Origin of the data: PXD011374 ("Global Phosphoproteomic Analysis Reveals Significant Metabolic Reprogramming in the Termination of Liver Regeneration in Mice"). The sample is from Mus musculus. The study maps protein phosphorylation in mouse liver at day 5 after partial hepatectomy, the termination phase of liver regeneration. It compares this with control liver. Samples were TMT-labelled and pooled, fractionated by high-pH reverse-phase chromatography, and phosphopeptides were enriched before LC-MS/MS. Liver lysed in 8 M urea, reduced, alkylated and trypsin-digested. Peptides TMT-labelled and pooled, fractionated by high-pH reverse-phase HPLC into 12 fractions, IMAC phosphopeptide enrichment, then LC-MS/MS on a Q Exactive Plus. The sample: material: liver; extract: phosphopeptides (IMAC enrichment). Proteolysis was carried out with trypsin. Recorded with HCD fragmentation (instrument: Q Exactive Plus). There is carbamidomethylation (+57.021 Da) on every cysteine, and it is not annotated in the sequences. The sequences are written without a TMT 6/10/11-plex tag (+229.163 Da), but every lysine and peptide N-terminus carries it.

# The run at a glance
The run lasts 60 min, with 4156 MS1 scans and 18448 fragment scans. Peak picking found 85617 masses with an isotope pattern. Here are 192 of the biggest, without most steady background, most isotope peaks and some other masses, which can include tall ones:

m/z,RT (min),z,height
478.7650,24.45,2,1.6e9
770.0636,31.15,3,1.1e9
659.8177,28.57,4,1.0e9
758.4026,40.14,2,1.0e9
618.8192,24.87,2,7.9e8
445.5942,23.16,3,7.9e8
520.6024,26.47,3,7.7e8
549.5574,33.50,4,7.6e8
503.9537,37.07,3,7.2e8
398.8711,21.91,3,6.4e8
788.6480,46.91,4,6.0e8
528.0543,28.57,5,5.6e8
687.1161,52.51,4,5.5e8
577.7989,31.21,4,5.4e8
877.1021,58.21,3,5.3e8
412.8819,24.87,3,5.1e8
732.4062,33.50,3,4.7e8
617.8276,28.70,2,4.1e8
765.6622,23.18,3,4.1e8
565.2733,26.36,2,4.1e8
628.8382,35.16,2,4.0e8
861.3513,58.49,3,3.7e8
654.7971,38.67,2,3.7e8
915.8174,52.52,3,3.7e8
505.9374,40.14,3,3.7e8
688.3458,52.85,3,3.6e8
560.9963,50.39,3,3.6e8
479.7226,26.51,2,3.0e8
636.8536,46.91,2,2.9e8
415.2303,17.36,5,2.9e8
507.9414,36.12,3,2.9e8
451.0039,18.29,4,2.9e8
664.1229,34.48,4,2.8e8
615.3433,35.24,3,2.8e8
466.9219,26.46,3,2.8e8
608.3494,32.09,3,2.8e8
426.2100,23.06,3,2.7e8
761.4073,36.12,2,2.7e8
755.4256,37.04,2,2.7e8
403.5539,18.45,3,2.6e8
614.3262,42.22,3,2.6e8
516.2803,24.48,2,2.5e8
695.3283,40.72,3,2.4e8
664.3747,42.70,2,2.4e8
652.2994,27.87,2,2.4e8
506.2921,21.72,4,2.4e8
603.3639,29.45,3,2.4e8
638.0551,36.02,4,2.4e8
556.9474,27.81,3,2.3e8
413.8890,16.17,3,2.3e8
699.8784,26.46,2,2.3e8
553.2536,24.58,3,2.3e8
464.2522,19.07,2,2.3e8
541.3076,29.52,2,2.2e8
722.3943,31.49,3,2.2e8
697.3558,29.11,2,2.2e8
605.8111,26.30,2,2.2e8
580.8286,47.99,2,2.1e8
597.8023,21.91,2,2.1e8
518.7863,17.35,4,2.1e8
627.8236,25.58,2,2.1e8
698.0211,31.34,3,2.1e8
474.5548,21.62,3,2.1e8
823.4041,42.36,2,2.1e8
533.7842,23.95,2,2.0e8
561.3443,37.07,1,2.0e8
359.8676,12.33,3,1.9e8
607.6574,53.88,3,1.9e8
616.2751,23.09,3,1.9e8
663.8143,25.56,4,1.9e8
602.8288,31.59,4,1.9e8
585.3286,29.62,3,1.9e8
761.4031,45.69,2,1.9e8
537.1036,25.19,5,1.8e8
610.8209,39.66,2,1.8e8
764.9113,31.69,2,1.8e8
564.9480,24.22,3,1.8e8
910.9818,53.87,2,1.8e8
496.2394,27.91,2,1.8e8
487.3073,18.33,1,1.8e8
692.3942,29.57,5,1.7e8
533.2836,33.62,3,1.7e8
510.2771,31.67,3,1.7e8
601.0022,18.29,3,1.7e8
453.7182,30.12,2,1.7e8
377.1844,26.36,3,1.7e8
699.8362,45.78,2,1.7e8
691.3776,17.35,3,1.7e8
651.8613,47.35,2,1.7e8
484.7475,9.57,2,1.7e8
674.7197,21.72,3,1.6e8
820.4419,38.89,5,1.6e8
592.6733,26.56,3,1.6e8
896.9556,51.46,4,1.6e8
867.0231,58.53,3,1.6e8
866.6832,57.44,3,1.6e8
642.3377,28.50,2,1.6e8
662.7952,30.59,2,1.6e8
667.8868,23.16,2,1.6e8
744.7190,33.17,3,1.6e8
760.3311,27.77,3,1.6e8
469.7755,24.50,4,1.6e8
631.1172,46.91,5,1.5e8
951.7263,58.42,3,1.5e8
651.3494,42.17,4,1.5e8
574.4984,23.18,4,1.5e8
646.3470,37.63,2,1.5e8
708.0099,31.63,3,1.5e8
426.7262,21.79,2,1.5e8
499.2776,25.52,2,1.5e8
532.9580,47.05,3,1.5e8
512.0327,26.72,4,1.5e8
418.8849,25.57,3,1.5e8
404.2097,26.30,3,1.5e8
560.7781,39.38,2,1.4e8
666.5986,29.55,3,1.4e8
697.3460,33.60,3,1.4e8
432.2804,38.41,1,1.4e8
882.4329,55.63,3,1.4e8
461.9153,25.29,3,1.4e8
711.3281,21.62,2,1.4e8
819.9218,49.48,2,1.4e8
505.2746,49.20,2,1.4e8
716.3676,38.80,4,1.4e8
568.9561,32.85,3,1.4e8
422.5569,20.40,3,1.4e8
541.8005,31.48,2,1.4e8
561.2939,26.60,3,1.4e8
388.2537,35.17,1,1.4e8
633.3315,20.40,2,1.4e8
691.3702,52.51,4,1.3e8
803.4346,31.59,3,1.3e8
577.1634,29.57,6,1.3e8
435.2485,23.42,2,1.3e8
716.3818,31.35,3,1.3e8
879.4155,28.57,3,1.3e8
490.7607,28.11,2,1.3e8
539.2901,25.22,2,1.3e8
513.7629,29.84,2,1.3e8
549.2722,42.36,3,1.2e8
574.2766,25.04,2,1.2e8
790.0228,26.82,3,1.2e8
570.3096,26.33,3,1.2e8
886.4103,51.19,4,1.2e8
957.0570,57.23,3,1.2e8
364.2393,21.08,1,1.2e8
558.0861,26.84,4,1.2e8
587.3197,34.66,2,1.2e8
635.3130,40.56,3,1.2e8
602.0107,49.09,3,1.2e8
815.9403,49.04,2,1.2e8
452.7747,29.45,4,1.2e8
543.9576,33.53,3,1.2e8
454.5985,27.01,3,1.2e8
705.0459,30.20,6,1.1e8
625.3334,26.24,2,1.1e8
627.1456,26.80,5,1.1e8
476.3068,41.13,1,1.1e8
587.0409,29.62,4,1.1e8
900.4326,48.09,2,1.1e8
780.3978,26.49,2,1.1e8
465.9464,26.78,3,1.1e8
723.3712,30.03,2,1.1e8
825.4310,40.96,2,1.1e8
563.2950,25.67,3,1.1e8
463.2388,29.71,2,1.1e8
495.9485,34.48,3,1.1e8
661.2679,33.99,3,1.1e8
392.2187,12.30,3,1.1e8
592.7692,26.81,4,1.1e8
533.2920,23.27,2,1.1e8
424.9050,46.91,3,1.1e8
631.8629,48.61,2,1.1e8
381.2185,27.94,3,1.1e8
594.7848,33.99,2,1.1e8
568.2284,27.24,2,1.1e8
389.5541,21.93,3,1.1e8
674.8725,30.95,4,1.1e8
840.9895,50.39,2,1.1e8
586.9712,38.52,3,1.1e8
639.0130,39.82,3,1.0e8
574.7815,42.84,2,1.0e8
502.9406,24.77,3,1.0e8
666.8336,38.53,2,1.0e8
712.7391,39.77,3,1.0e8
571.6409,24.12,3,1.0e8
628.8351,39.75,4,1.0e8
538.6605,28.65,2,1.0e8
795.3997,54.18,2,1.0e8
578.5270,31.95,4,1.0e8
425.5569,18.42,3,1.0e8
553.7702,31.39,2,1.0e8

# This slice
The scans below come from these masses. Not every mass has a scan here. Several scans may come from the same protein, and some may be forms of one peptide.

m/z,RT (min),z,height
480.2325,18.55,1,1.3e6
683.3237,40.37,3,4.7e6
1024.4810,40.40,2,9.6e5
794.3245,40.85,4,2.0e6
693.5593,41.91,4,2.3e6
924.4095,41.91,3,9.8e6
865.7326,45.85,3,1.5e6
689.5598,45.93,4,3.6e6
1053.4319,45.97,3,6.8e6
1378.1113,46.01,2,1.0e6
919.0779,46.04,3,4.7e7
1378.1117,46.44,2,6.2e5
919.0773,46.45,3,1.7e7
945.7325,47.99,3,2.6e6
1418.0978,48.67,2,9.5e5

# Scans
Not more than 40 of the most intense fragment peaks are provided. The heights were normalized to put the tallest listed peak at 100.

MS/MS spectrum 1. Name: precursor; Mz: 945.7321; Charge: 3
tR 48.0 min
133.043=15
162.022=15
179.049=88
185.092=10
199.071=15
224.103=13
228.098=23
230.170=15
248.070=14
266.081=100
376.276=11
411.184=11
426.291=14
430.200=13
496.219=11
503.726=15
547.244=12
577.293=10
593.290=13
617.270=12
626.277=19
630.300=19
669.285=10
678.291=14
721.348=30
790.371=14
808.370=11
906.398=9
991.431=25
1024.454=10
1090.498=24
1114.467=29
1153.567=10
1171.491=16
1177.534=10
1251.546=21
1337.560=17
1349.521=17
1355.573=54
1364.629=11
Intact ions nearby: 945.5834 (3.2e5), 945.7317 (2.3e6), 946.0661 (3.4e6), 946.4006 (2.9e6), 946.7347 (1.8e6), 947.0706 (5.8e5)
Identified fragments: 133.043 = imm(C(cam)), 179.049 = y1, 185.092 = internal PS, 230.170 = intact tag, 248.070 = y2-H2O, 266.081 = y2, 411.184 = b1, 426.291 = b2-H3PO4, 593.290 = b3-H3PO4, 669.285 = y13-H2O²⁺, 678.291 = y13²⁺, 721.348 = b4-H3PO4, 1024.454 = b7-H3PO4, 1114.467 = y10, 1171.491 = y11, 1337.560 = y13-H2O, 1349.521 = b10-H2O, 1355.573 = y13
Peptide: T[Phospho]LS[Phospho]QSSESGTLPSGPPGHTMEVSC [0.85]; or something else [0.15]
Source protein: Protein NDRG2 (Ndrg2, Q9QYG0)

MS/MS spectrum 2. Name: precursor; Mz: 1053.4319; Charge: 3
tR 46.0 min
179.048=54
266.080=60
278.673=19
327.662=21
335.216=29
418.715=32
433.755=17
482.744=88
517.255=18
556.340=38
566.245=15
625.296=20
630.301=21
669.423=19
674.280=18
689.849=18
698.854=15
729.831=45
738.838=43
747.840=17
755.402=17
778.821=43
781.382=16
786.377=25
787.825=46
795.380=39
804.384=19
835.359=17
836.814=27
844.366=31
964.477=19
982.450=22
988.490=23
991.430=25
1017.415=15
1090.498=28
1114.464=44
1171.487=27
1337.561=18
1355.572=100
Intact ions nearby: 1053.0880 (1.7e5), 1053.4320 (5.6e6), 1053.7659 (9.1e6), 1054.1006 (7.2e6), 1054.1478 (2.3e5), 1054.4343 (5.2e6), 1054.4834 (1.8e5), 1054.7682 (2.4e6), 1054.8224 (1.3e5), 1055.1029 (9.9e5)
Compared with scan 1, this peptide measures about 323.10 Da heavier. Shared peaks include scan 1's y1, y2, y10, y11 and y13.
Identified fragments: 179.048 = y1, 266.080 = y2, 278.673 = b3-H3PO4²⁺, 327.662 = b3²⁺, 335.216 = b4-H3PO4²⁺, 418.715 = b5-H3PO4²⁺, 482.744 = b6-H3PO4²⁺, 556.340 = b3-H3PO4, 566.245 = b7-H3PO4²⁺, 669.423 = b4-H3PO4, 674.280 = b9-H3PO4²⁺, 836.814 = b12-H2O²⁺, 964.477 = b6-H3PO4, 1017.415 = y9, 1114.464 = y10, 1171.487 = y11, 1337.561 = y13-H2O, 1355.572 = y13
Peptide: S[Phospho]RTLS[Phospho]QS[Phospho]SESGTLPSGPPGHTMEVSC [0.55]; or SRT[Phospho]LS[Phospho]QS[Phospho]SESGTLPSGPPGHTMEVSC [0.20]; or S[Phospho]RTLS[Phospho]QSS[Phospho]ESGTLPSGPPGHTMEVSC [0.10]; or something else [0.15]
The doubt is over which residue is modified.
Source protein: Protein NDRG2 (Ndrg2, Q9QYG0)

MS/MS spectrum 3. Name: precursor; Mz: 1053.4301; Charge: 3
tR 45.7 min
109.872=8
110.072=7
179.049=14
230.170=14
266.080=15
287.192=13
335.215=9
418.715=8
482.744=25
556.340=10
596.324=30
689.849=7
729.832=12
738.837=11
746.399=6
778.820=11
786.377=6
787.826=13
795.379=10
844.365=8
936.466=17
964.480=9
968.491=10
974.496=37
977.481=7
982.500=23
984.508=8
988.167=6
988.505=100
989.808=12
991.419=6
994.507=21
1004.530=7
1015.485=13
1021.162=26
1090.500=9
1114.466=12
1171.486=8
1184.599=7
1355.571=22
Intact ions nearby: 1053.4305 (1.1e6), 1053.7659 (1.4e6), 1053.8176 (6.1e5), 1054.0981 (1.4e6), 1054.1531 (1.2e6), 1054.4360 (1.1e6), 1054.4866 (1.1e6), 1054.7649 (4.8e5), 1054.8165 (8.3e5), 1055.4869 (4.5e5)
Identified fragments: 110.072 = imm(H), 179.049 = y1, 230.170 = intact tag, 266.080 = y2, 335.215 = b4-H3PO4²⁺, 418.715 = b5-H3PO4²⁺, 482.744 = b6-H3PO4²⁺, 556.340 = b3-H3PO4, 964.480 = b6-H3PO4, 1114.466 = y10, 1171.486 = y11, 1355.571 = y13
Peptide: S[Phospho]RTLS[Phospho]QSSES[Phospho]GTLPSGPPGHTMEVSC [0.20]; or S[Phospho]RTLS[Phospho]QSS[Phospho]ESGTLPSGPPGHTMEVSC [0.15]; or S[Phospho]RTLS[Phospho]QSSESGT[Phospho]LPSGPPGHTMEVSC [0.10]; or S[Phospho]RTLS[Phospho]QS[Phospho]SESGTLPSGPPGHTMEVSC [0.10]; or something else [0.45]
The doubt is over which residue is modified.
Source protein: Protein NDRG2 (Ndrg2, Q9QYG0), if the peptide is right

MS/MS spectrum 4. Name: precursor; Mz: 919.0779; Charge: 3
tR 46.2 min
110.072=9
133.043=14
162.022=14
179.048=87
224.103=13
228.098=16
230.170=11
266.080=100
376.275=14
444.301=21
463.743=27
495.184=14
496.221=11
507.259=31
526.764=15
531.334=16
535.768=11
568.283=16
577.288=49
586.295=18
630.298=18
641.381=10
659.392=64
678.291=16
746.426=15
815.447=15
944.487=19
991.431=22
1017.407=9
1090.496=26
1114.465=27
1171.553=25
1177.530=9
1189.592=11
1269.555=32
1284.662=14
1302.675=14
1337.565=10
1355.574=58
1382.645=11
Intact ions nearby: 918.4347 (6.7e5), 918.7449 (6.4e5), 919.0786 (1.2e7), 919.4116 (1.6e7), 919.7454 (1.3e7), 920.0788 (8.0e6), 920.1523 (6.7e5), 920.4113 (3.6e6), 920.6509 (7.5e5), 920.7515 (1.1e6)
Compared with scan 1, the neutral mass is about 79.96 Da lighter. Shared peaks include that scan's y1, y2, y10, y13 and y13²⁺.
Identified fragments: 110.072 = imm(H), 133.043 = imm(C(cam)), 179.048 = y1, 230.170 = intact tag, 266.080 = y2, 444.301 = b2, 531.334 = b3, 641.381 = b4-H2O, 659.392 = b4, 678.291 = y13²⁺, 746.426 = b5, 815.447 = b6-H3PO4, 944.487 = b7-H3PO4, 1017.407 = y9, 1114.465 = y10, 1189.592 = b10-H3PO4, 1269.555 = b10-H2O, 1302.675 = b11-H3PO4, 1337.565 = y13-H2O, 1355.574 = y13, 1382.645 = b11-H2O
Peptide: TLSQSS[Phospho]ESGTLPSGPPGHTMEVSC [0.80]; or TLSQSSES[Phospho]GTLPSGPPGHTMEVSC [0.15]
The doubt is over which residue is modified.
Source protein: Protein NDRG2 (Ndrg2, Q9QYG0)

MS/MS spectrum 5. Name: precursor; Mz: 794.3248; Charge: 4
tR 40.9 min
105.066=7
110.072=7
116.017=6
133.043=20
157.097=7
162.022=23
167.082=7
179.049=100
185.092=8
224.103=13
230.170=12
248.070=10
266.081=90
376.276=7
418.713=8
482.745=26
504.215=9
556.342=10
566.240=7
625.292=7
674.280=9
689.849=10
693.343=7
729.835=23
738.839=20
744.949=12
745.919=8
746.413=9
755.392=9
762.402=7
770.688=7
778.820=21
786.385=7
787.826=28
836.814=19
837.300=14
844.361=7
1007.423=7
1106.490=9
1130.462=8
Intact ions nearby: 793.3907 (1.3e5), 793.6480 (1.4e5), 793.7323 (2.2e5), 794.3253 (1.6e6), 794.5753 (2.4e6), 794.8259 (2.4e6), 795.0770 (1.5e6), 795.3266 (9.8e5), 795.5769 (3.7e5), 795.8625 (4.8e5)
Identified fragments: 110.072 = imm(H), 133.043 = imm(C(cam)), 157.097 = internal PS-CO, 167.082 = internal PS-H2O, 179.049 = y1, 185.092 = internal PS, 230.170 = intact tag, 248.070 = y2-H2O, 266.081 = y2, 418.713 = b5-H3PO4²⁺, 482.745 = b6-H3PO4²⁺, 556.342 = b3-H3PO4, 566.240 = b7-H3PO4²⁺, 674.280 = b9-H3PO4²⁺, 836.814 = b12-H2O²⁺, 837.300 = b12-NH3²⁺, 1130.462 = y10
Peptide: S[Phospho]RTLS[Phospho]QS[Phospho]SESGTLPSGPPGHTM[Oxidation]EVSC [0.30]; or SRT[Phospho]LS[Phospho]QS[Phospho]SESGTLPSGPPGHTM[Oxidation]EVSC [0.20]; or SRT[Phospho]LS[Phospho]QSS[Phospho]ESGTLPSGPP[Oxidation]GHTMEVSC [0.10]; or S[Phospho]RTLS[Phospho]QSS[Phospho]ESGTLPSGPPGHTM[Oxidation]EVSC [0.05]; or something else [0.35]
The doubt is over which residue is modified.
Source protein: Protein NDRG2 (Ndrg2, Q9QYG0), if the peptide is right

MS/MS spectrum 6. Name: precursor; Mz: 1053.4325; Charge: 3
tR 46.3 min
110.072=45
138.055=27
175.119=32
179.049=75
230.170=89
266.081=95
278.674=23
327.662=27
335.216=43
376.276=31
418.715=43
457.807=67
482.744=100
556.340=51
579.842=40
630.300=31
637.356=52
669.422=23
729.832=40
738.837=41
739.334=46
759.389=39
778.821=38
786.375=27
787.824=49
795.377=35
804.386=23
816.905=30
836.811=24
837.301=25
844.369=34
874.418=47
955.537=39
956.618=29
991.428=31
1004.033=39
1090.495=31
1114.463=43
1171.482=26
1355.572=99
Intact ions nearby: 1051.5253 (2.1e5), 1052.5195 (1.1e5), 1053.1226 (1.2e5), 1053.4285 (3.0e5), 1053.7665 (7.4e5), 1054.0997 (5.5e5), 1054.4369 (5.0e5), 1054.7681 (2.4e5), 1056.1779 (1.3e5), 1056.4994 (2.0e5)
Identified fragments: 110.072 = imm(H), 179.049 = y1, 230.170 = intact tag, 266.081 = y2, 278.674 = b3-H3PO4²⁺, 327.662 = b3²⁺, 335.216 = b4-H3PO4²⁺, 418.715 = b5-H3PO4²⁺, 482.744 = b6-H3PO4²⁺, 556.340 = b3-H3PO4, 669.422 = b4-H3PO4, 836.811 = b12-H2O²⁺, 837.301 = b12-NH3²⁺, 1114.463 = y10, 1171.482 = y11, 1355.572 = y13
Peptide: S[Phospho]RTLS[Phospho]QSSES[Phospho]GTLPSGPPGHTMEVSC [0.20]; or S[Phospho]RTLS[Phospho]QSS[Phospho]ESGTLPSGPPGHTMEVSC [0.15]; or SRT[Phospho]LS[Phospho]QSSES[Phospho]GTLPSGPPGHTMEVSC [0.10]; or SRT[Phospho]LS[Phospho]QSS[Phospho]ESGTLPSGPPGHTMEVSC [0.10]; or something else [0.45]
The doubt is over which residue is modified.
Source protein: Protein NDRG2 (Ndrg2, Q9QYG0), if the peptide is right

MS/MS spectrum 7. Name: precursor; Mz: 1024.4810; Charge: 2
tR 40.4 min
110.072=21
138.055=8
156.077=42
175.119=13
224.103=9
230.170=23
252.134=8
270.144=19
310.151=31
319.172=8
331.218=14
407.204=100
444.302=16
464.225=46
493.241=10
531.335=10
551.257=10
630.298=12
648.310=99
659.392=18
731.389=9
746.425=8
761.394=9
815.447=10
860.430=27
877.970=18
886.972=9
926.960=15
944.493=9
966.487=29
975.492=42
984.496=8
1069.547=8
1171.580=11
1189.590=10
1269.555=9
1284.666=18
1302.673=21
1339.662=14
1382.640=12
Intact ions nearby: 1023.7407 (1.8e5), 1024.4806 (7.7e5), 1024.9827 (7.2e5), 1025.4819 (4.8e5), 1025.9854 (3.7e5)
Identified fragments: 110.072 = imm(H), 156.077 = y1, 230.170 = intact tag, 252.134 = internal GPP, 310.151 = y3, 331.218 = b1, 407.204 = y4, 444.302 = b2, 464.225 = y5, 493.241 = internal PSGPPG, 531.335 = b3, 551.257 = y6, 630.298 = y7-H2O, 648.310 = y7, 659.392 = b4, 746.425 = b5, 761.394 = y8, 815.447 = b6-H3PO4, 944.493 = b7-H3PO4, 975.492 = p-H3PO4²⁺, 1189.590 = b10-H3PO4, 1269.555 = b10-H2O, 1302.673 = b11-H3PO4, 1382.640 = b11-H2O
Peptide: TLSQSS[Phospho]ESGTLPSGPPGH [0.65]; or TLSQSSES[Phospho]GTLPSGPPGH [0.30]
The doubt is over which residue is modified.
Source protein: Protein NDRG2 (Ndrg2, Q9QYG0)

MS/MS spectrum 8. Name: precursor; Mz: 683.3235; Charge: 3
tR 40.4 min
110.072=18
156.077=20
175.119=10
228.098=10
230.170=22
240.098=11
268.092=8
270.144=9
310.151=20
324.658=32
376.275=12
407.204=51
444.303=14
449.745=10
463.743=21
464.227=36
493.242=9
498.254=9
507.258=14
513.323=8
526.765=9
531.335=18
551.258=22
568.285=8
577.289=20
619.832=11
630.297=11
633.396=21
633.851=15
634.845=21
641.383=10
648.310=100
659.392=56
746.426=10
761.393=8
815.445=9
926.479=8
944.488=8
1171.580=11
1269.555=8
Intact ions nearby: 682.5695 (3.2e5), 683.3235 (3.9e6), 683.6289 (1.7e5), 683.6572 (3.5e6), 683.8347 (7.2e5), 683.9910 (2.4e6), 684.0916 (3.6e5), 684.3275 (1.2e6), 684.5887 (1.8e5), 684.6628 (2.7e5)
Identified fragments: 110.072 = imm(H), 156.077 = y1, 230.170 = intact tag, 310.151 = y3, 324.658 = y7²⁺, 407.204 = y4, 444.303 = b2, 464.227 = y5, 493.242 = internal PSGPPG, 513.323 = b3-H2O, 531.335 = b3, 551.258 = y6, 630.297 = y7-H2O, 641.383 = b4-H2O, 648.310 = y7, 659.392 = b4, 746.426 = b5, 761.393 = y8, 815.445 = b6-H3PO4, 944.488 = b7-H3PO4, 1269.555 = b10-H2O
Peptide: TLSQSS[Phospho]ESGTLPSGPPGH [0.65]; or TLSQSSES[Phospho]GTLPSGPPGH [0.30]
The doubt is over which residue is modified.
Source protein: Protein NDRG2 (Ndrg2, Q9QYG0)

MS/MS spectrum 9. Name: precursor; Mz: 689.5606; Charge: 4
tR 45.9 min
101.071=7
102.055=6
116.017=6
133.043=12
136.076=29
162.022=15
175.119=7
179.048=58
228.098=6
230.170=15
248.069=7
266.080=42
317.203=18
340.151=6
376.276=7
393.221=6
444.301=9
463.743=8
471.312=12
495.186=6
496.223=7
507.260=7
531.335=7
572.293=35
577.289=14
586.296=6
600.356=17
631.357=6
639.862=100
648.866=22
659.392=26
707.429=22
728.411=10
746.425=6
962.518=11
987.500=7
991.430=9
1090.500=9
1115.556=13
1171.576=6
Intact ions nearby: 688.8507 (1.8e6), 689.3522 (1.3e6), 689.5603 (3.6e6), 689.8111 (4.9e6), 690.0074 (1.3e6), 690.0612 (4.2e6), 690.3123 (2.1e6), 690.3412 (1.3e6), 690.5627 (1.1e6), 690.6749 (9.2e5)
Identified fragments: 101.071 = imm(Q), 102.055 = imm(E), 133.043 = imm(C(cam)), 179.048 = y1, 230.170 = intact tag, 248.069 = y2-H2O, 266.080 = y2, 444.301 = b2, 531.335 = b3, 659.392 = b4, 728.411 = b5-H2O, 746.425 = b5
Peptide: TLSQSS[Phospho]ESGTLPSGPPGHTMEVSC [0.45]; or TLSQSSES[Phospho]GTLPSGPPGHTMEVSC [0.15]; or TLSQSSESGTLPS[Phospho]GPPGHTMEVSC [0.10]; or TLSQSSESGT[Phospho]LPSGPPGHTMEVSC [0.10]; or something else [0.20]
The doubt is over which residue is modified.
Source protein: Protein NDRG2 (Ndrg2, Q9QYG0)

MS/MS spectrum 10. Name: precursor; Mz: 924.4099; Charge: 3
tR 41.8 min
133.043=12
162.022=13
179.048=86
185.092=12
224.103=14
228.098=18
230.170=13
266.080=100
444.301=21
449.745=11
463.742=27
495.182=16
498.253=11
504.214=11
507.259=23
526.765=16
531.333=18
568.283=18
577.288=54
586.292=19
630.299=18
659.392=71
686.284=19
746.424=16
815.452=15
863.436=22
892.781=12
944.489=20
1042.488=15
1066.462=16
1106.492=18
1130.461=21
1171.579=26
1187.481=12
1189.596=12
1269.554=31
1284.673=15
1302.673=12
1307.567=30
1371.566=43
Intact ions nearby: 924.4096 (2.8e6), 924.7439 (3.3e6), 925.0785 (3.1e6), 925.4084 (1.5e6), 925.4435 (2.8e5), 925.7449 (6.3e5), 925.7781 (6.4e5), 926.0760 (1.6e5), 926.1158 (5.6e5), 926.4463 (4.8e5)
Identified fragments: 133.043 = imm(C(cam)), 179.048 = y1, 185.092 = internal PS, 230.170 = intact tag, 266.080 = y2, 444.301 = b2, 531.333 = b3, 659.392 = b4, 686.284 = y13²⁺, 746.424 = b5, 815.452 = b6-H3PO4, 944.489 = b7-H3PO4, 1066.462 = y10-CH4SO, 1130.461 = y10, 1187.481 = y11, 1189.596 = b10-H3PO4, 1269.554 = b10-H2O, 1302.673 = b11-H3PO4, 1307.567 = y13-CH4SO, 1371.566 = y13
Peptide: TLSQSS[Phospho]ESGTLPSGPPGHTM[Oxidation]EVSC [0.80]; or TLSQSSES[Phospho]GTLPSGPPGHTM[Oxidation]EVSC [0.15]
The doubt is over which residue is modified.
Source protein: Protein NDRG2 (Ndrg2, Q9QYG0)

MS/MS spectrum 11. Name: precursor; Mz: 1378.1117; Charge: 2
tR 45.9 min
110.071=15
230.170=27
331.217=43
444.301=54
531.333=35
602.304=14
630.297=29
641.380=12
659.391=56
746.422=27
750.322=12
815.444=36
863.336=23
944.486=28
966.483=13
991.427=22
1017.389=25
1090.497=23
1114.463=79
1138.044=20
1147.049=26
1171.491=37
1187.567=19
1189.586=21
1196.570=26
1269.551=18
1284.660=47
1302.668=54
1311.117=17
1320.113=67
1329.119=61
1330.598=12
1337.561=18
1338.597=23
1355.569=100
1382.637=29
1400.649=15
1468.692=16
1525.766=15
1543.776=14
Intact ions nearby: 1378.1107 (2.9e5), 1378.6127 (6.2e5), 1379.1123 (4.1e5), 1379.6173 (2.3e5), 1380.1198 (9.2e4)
Against scan 1, this peptide measures about 79.97 Da lighter. Shared peaks include that scan's y10, y11 and y13. Shifted by that mass: scan 1's b1 to 331.217.
Identified fragments: 110.071 = imm(H), 230.170 = intact tag, 331.217 = b1, 444.301 = b2, 531.333 = b3, 641.380 = b4-H2O, 659.391 = b4, 746.422 = b5, 815.444 = b6-H3PO4, 863.336 = y7, 944.486 = b7-H3PO4, 966.483 = b18-H3PO4²⁺, 1114.463 = y10, 1147.049 = b21-H3PO4²⁺, 1171.491 = y11, 1189.586 = b10-H3PO4, 1269.551 = b10-H2O, 1302.668 = b11-H3PO4, 1329.119 = p-H3PO4²⁺, 1337.561 = y13-H2O, 1355.569 = y13, 1382.637 = b11-H2O, 1400.649 = b11, 1543.776 = b14-H3PO4
Peptide: TLSQSS[Phospho]ESGTLPSGPPGHTMEVSC [0.80]; or TLSQSSES[Phospho]GTLPSGPPGHTMEVSC [0.15]
The doubt is over which residue is modified.
Source protein: Protein NDRG2 (Ndrg2, Q9QYG0)

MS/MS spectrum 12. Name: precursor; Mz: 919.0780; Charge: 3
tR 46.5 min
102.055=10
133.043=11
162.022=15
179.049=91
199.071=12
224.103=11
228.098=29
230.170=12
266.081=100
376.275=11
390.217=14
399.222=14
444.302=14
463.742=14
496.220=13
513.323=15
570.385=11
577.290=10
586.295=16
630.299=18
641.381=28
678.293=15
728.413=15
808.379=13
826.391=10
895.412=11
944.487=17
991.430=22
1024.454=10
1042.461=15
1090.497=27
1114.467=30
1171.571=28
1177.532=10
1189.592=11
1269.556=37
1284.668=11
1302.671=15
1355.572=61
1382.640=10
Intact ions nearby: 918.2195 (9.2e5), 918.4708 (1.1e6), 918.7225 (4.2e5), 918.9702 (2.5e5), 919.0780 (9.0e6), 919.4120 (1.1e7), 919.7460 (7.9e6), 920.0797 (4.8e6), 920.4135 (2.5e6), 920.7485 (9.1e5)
Against scan 1, the neutral mass is about 79.96 Da lighter. Shared peaks include scan 1's y1, y2, y10, y13 and y13²⁺.
Identified fragments: 102.055 = imm(E), 133.043 = imm(C(cam)), 179.049 = y1, 230.170 = intact tag, 266.081 = y2, 399.222 = internal TLPS, 444.302 = b2, 513.323 = b3-H3PO4, 641.381 = b4-H3PO4, 678.293 = y13²⁺, 728.413 = b5-H3PO4, 808.379 = b5-H2O, 826.391 = b5, 895.412 = b6-H2O, 944.487 = b7-H3PO4, 1024.454 = b7-H2O, 1042.461 = b7, 1114.467 = y10, 1189.592 = b10-H3PO4, 1269.556 = b10-H2O, 1302.671 = b11-H3PO4, 1355.572 = y13, 1382.640 = b11-H2O
Peptide: TLS[Phospho]QSSESGTLPSGPPGHTMEVSC [0.90]
Source protein: Protein NDRG2 (Ndrg2, Q9QYG0)

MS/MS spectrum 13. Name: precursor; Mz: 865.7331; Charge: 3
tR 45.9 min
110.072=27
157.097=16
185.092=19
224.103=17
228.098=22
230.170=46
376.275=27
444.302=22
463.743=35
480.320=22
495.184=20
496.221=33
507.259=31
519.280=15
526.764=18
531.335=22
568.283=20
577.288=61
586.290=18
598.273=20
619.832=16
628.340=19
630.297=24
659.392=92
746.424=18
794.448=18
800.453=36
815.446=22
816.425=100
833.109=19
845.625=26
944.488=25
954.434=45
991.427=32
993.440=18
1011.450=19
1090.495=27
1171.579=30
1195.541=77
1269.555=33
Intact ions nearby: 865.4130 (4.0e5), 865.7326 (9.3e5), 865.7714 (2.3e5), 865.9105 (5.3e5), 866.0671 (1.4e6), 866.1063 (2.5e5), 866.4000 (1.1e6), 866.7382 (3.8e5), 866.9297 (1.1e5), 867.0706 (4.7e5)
Relative to scan 12, this peptide measures about 160.03 Da lighter. Recurring here: that scan's b2. Shifted by that mass, divided by the ion's charge: that scan's y10 to 954.434 (y9 here), y13 to 1195.541 (y12 here), y13²⁺ to 598.273 (y12²⁺ here).
Identified fragments: 110.072 = imm(H), 230.170 = intact tag, 444.302 = b2, 531.335 = b3, 598.273 = y12²⁺, 659.392 = b4, 746.424 = b5, 815.446 = b6-H3PO4, 944.488 = b7-H3PO4, 954.434 = y9, 993.440 = y10-H2O, 1011.450 = y10, 1195.541 = y12, 1269.555 = b10-H2O
Peptide: TLSQSS[Phospho]ESGTLPSGPPGHTMEVS [0.60]; or TLSQSSES[Phospho]GTLPSGPPGHTMEVS [0.25]; or something else [0.15]
The doubt is over which residue is modified.
Source protein: Protein NDRG2 (Ndrg2, Q9QYG0)

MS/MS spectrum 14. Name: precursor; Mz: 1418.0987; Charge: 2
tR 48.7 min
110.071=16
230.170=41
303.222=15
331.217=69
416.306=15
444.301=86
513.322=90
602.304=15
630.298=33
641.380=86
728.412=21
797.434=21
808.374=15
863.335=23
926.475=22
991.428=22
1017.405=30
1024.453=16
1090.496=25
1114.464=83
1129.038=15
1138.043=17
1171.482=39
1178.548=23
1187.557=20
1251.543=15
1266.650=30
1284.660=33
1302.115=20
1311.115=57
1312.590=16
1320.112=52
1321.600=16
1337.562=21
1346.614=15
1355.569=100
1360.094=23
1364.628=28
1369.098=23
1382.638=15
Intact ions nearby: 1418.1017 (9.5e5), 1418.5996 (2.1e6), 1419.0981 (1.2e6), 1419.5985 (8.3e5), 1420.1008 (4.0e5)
Identified fragments: 110.071 = imm(H), 230.170 = intact tag, 303.222 = a1, 331.217 = b1, 416.306 = a2, 444.301 = b2, 513.322 = b3-H3PO4, 641.380 = b4-H3PO4, 728.412 = b5-H3PO4, 808.374 = b5-H2O, 863.335 = y7, 1017.405 = y9, 1024.453 = b7-H3PO4, 1114.464 = y10, 1171.482 = y11, 1337.562 = y13-H2O, 1355.569 = y13, 1369.098 = p-H3PO4²⁺, 1382.638 = b11-H3PO4
Peptide: TLS[Phospho]QSS[Phospho]ESGTLPSGPPGHTMEVSC [0.40]; or TLS[Phospho]QSSES[Phospho]GTLPSGPPGHTMEVSC [0.20]; or TLS[Phospho]QSSESGT[Phospho]LPSGPPGHTMEVSC [0.20]; or TLS[Phospho]QS[Phospho]SESGTLPSGPPGHTMEVSC [0.05]
The doubt is over which residue is modified.
Source protein: Protein NDRG2 (Ndrg2, Q9QYG0)

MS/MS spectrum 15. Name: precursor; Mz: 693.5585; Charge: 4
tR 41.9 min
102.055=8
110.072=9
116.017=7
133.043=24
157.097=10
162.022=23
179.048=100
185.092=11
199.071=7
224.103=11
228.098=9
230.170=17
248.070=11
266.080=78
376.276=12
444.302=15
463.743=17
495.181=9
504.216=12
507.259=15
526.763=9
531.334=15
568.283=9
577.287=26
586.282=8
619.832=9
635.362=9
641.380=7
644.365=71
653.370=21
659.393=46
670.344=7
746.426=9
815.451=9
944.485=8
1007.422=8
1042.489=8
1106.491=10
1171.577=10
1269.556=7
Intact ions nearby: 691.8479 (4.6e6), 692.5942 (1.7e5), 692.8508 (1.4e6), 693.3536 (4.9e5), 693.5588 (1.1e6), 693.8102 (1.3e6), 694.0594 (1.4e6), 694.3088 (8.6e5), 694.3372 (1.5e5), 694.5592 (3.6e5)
Compared with scan 12, the neutral mass is about 15.99 Da heavier. The peaks in common include scan 12's b2, y1 and y2.
Identified fragments: 102.055 = imm(E), 110.072 = imm(H), 133.043 = imm(C(cam)), 157.097 = internal PS-CO, 179.048 = y1, 185.092 = internal PS, 230.170 = intact tag, 248.070 = y2-H2O, 266.080 = y2, 444.302 = b2, 531.334 = b3, 641.380 = b4-H2O, 659.393 = b4, 746.426 = b5, 815.451 = b6-H3PO4, 944.485 = b7-H3PO4, 1269.556 = b10-H2O
Peptide: TLSQSS[Phospho]ESGTLPSGPPGHTM[Oxidation]EVSC [0.65]; or TLSQSSES[Phospho]GTLPSGPPGHTM[Oxidation]EVSC [0.15]; or something else [0.20]
The doubt is over which residue is modified.
Source protein: Protein NDRG2 (Ndrg2, Q9QYG0), if the peptide is right

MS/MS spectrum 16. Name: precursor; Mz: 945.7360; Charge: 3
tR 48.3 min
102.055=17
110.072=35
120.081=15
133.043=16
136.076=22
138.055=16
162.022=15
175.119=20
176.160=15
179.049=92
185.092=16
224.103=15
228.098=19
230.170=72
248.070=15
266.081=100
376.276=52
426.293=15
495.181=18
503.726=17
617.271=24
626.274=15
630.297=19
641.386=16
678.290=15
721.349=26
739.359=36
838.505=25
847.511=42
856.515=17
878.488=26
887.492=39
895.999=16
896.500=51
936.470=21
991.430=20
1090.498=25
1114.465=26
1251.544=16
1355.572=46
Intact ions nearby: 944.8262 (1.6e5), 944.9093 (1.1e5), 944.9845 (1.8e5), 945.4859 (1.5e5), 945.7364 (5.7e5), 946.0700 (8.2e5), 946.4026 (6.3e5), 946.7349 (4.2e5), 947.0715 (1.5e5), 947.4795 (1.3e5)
Identified fragments: 102.055 = imm(E), 110.072 = imm(H), 133.043 = imm(C(cam)), 179.049 = y1, 230.170 = intact tag, 248.070 = y2-H2O, 266.081 = y2, 426.293 = b2-H3PO4, 641.386 = b4-H3PO4, 678.290 = y13²⁺, 721.349 = b4-H2O, 739.359 = b4, 1114.465 = y10, 1355.572 = y13
Peptide: T[Phospho]LSQS[Phospho]SESGTLPSGPPGHTMEVSC [0.25]; or T[Phospho]LSQSS[Phospho]ESGTLPSGPPGHTMEVSC [0.20]; or T[Phospho]LSQSSES[Phospho]GTLPSGPPGHTMEVSC [0.10]; or TLS[Phospho]QSS[Phospho]ESGTLPSGPPGHTMEVSC [0.10]; or something else [0.35]
The doubt is over which residue is modified.
Source protein: Protein NDRG2 (Ndrg2, Q9QYG0), if the peptide is right

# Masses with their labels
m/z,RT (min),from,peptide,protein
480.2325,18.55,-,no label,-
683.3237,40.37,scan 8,TLSQSS[Phospho]ESGTLPSGPPGH (site uncertain),Ndrg2
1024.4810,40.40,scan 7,TLSQSS[Phospho]ESGTLPSGPPGH (site uncertain),Ndrg2
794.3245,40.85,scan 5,S[Phospho]RTLS[Phospho]QS[Phospho]SESGTLPSGPPGHTM[Oxidation]EVSC (only a guess),"Ndrg2, if the peptide is right"
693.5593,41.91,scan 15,TLSQSS[Phospho]ESGTLPSGPPGHTM[Oxidation]EVSC (uncertain),"Ndrg2, if the peptide is right"
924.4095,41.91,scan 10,TLSQSS[Phospho]ESGTLPSGPPGHTM[Oxidation]EVSC (site uncertain),Ndrg2
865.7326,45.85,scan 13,TLSQSS[Phospho]ESGTLPSGPPGHTMEVS (site uncertain),Ndrg2
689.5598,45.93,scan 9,TLSQSS[Phospho]ESGTLPSGPPGHTMEVSC (site uncertain),Ndrg2
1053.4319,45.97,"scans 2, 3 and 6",S[Phospho]RTLS[Phospho]QS[Phospho]SESGTLPSGPPGHTMEVSC (site uncertain),Ndrg2
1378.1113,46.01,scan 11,TLSQSS[Phospho]ESGTLPSGPPGHTMEVSC (site uncertain),Ndrg2
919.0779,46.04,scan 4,TLSQSS[Phospho]ESGTLPSGPPGHTMEVSC (site uncertain),Ndrg2
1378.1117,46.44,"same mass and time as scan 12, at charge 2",TLS[Phospho]QSSESGTLPSGPPGHTMEVSC,Ndrg2
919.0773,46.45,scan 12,TLS[Phospho]QSSESGTLPSGPPGHTMEVSC,Ndrg2
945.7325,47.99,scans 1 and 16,T[Phospho]LS[Phospho]QSSESGTLPSGPPGHTMEVSC,Ndrg2
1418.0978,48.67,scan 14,TLS[Phospho]QSS[Phospho]ESGTLPSGPPGHTMEVSC (site uncertain),Ndrg2

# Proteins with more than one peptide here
- Scans 1, 2, 4, 7, 8, 9, 10, 11, 12, 13 and 14: 4 peptides of Protein NDRG2 (Ndrg2, Q9QYG0). These scans cover residues 346-371 of its 371 residues. Scans 3, 5, 6, 15 and 16 may belong here too.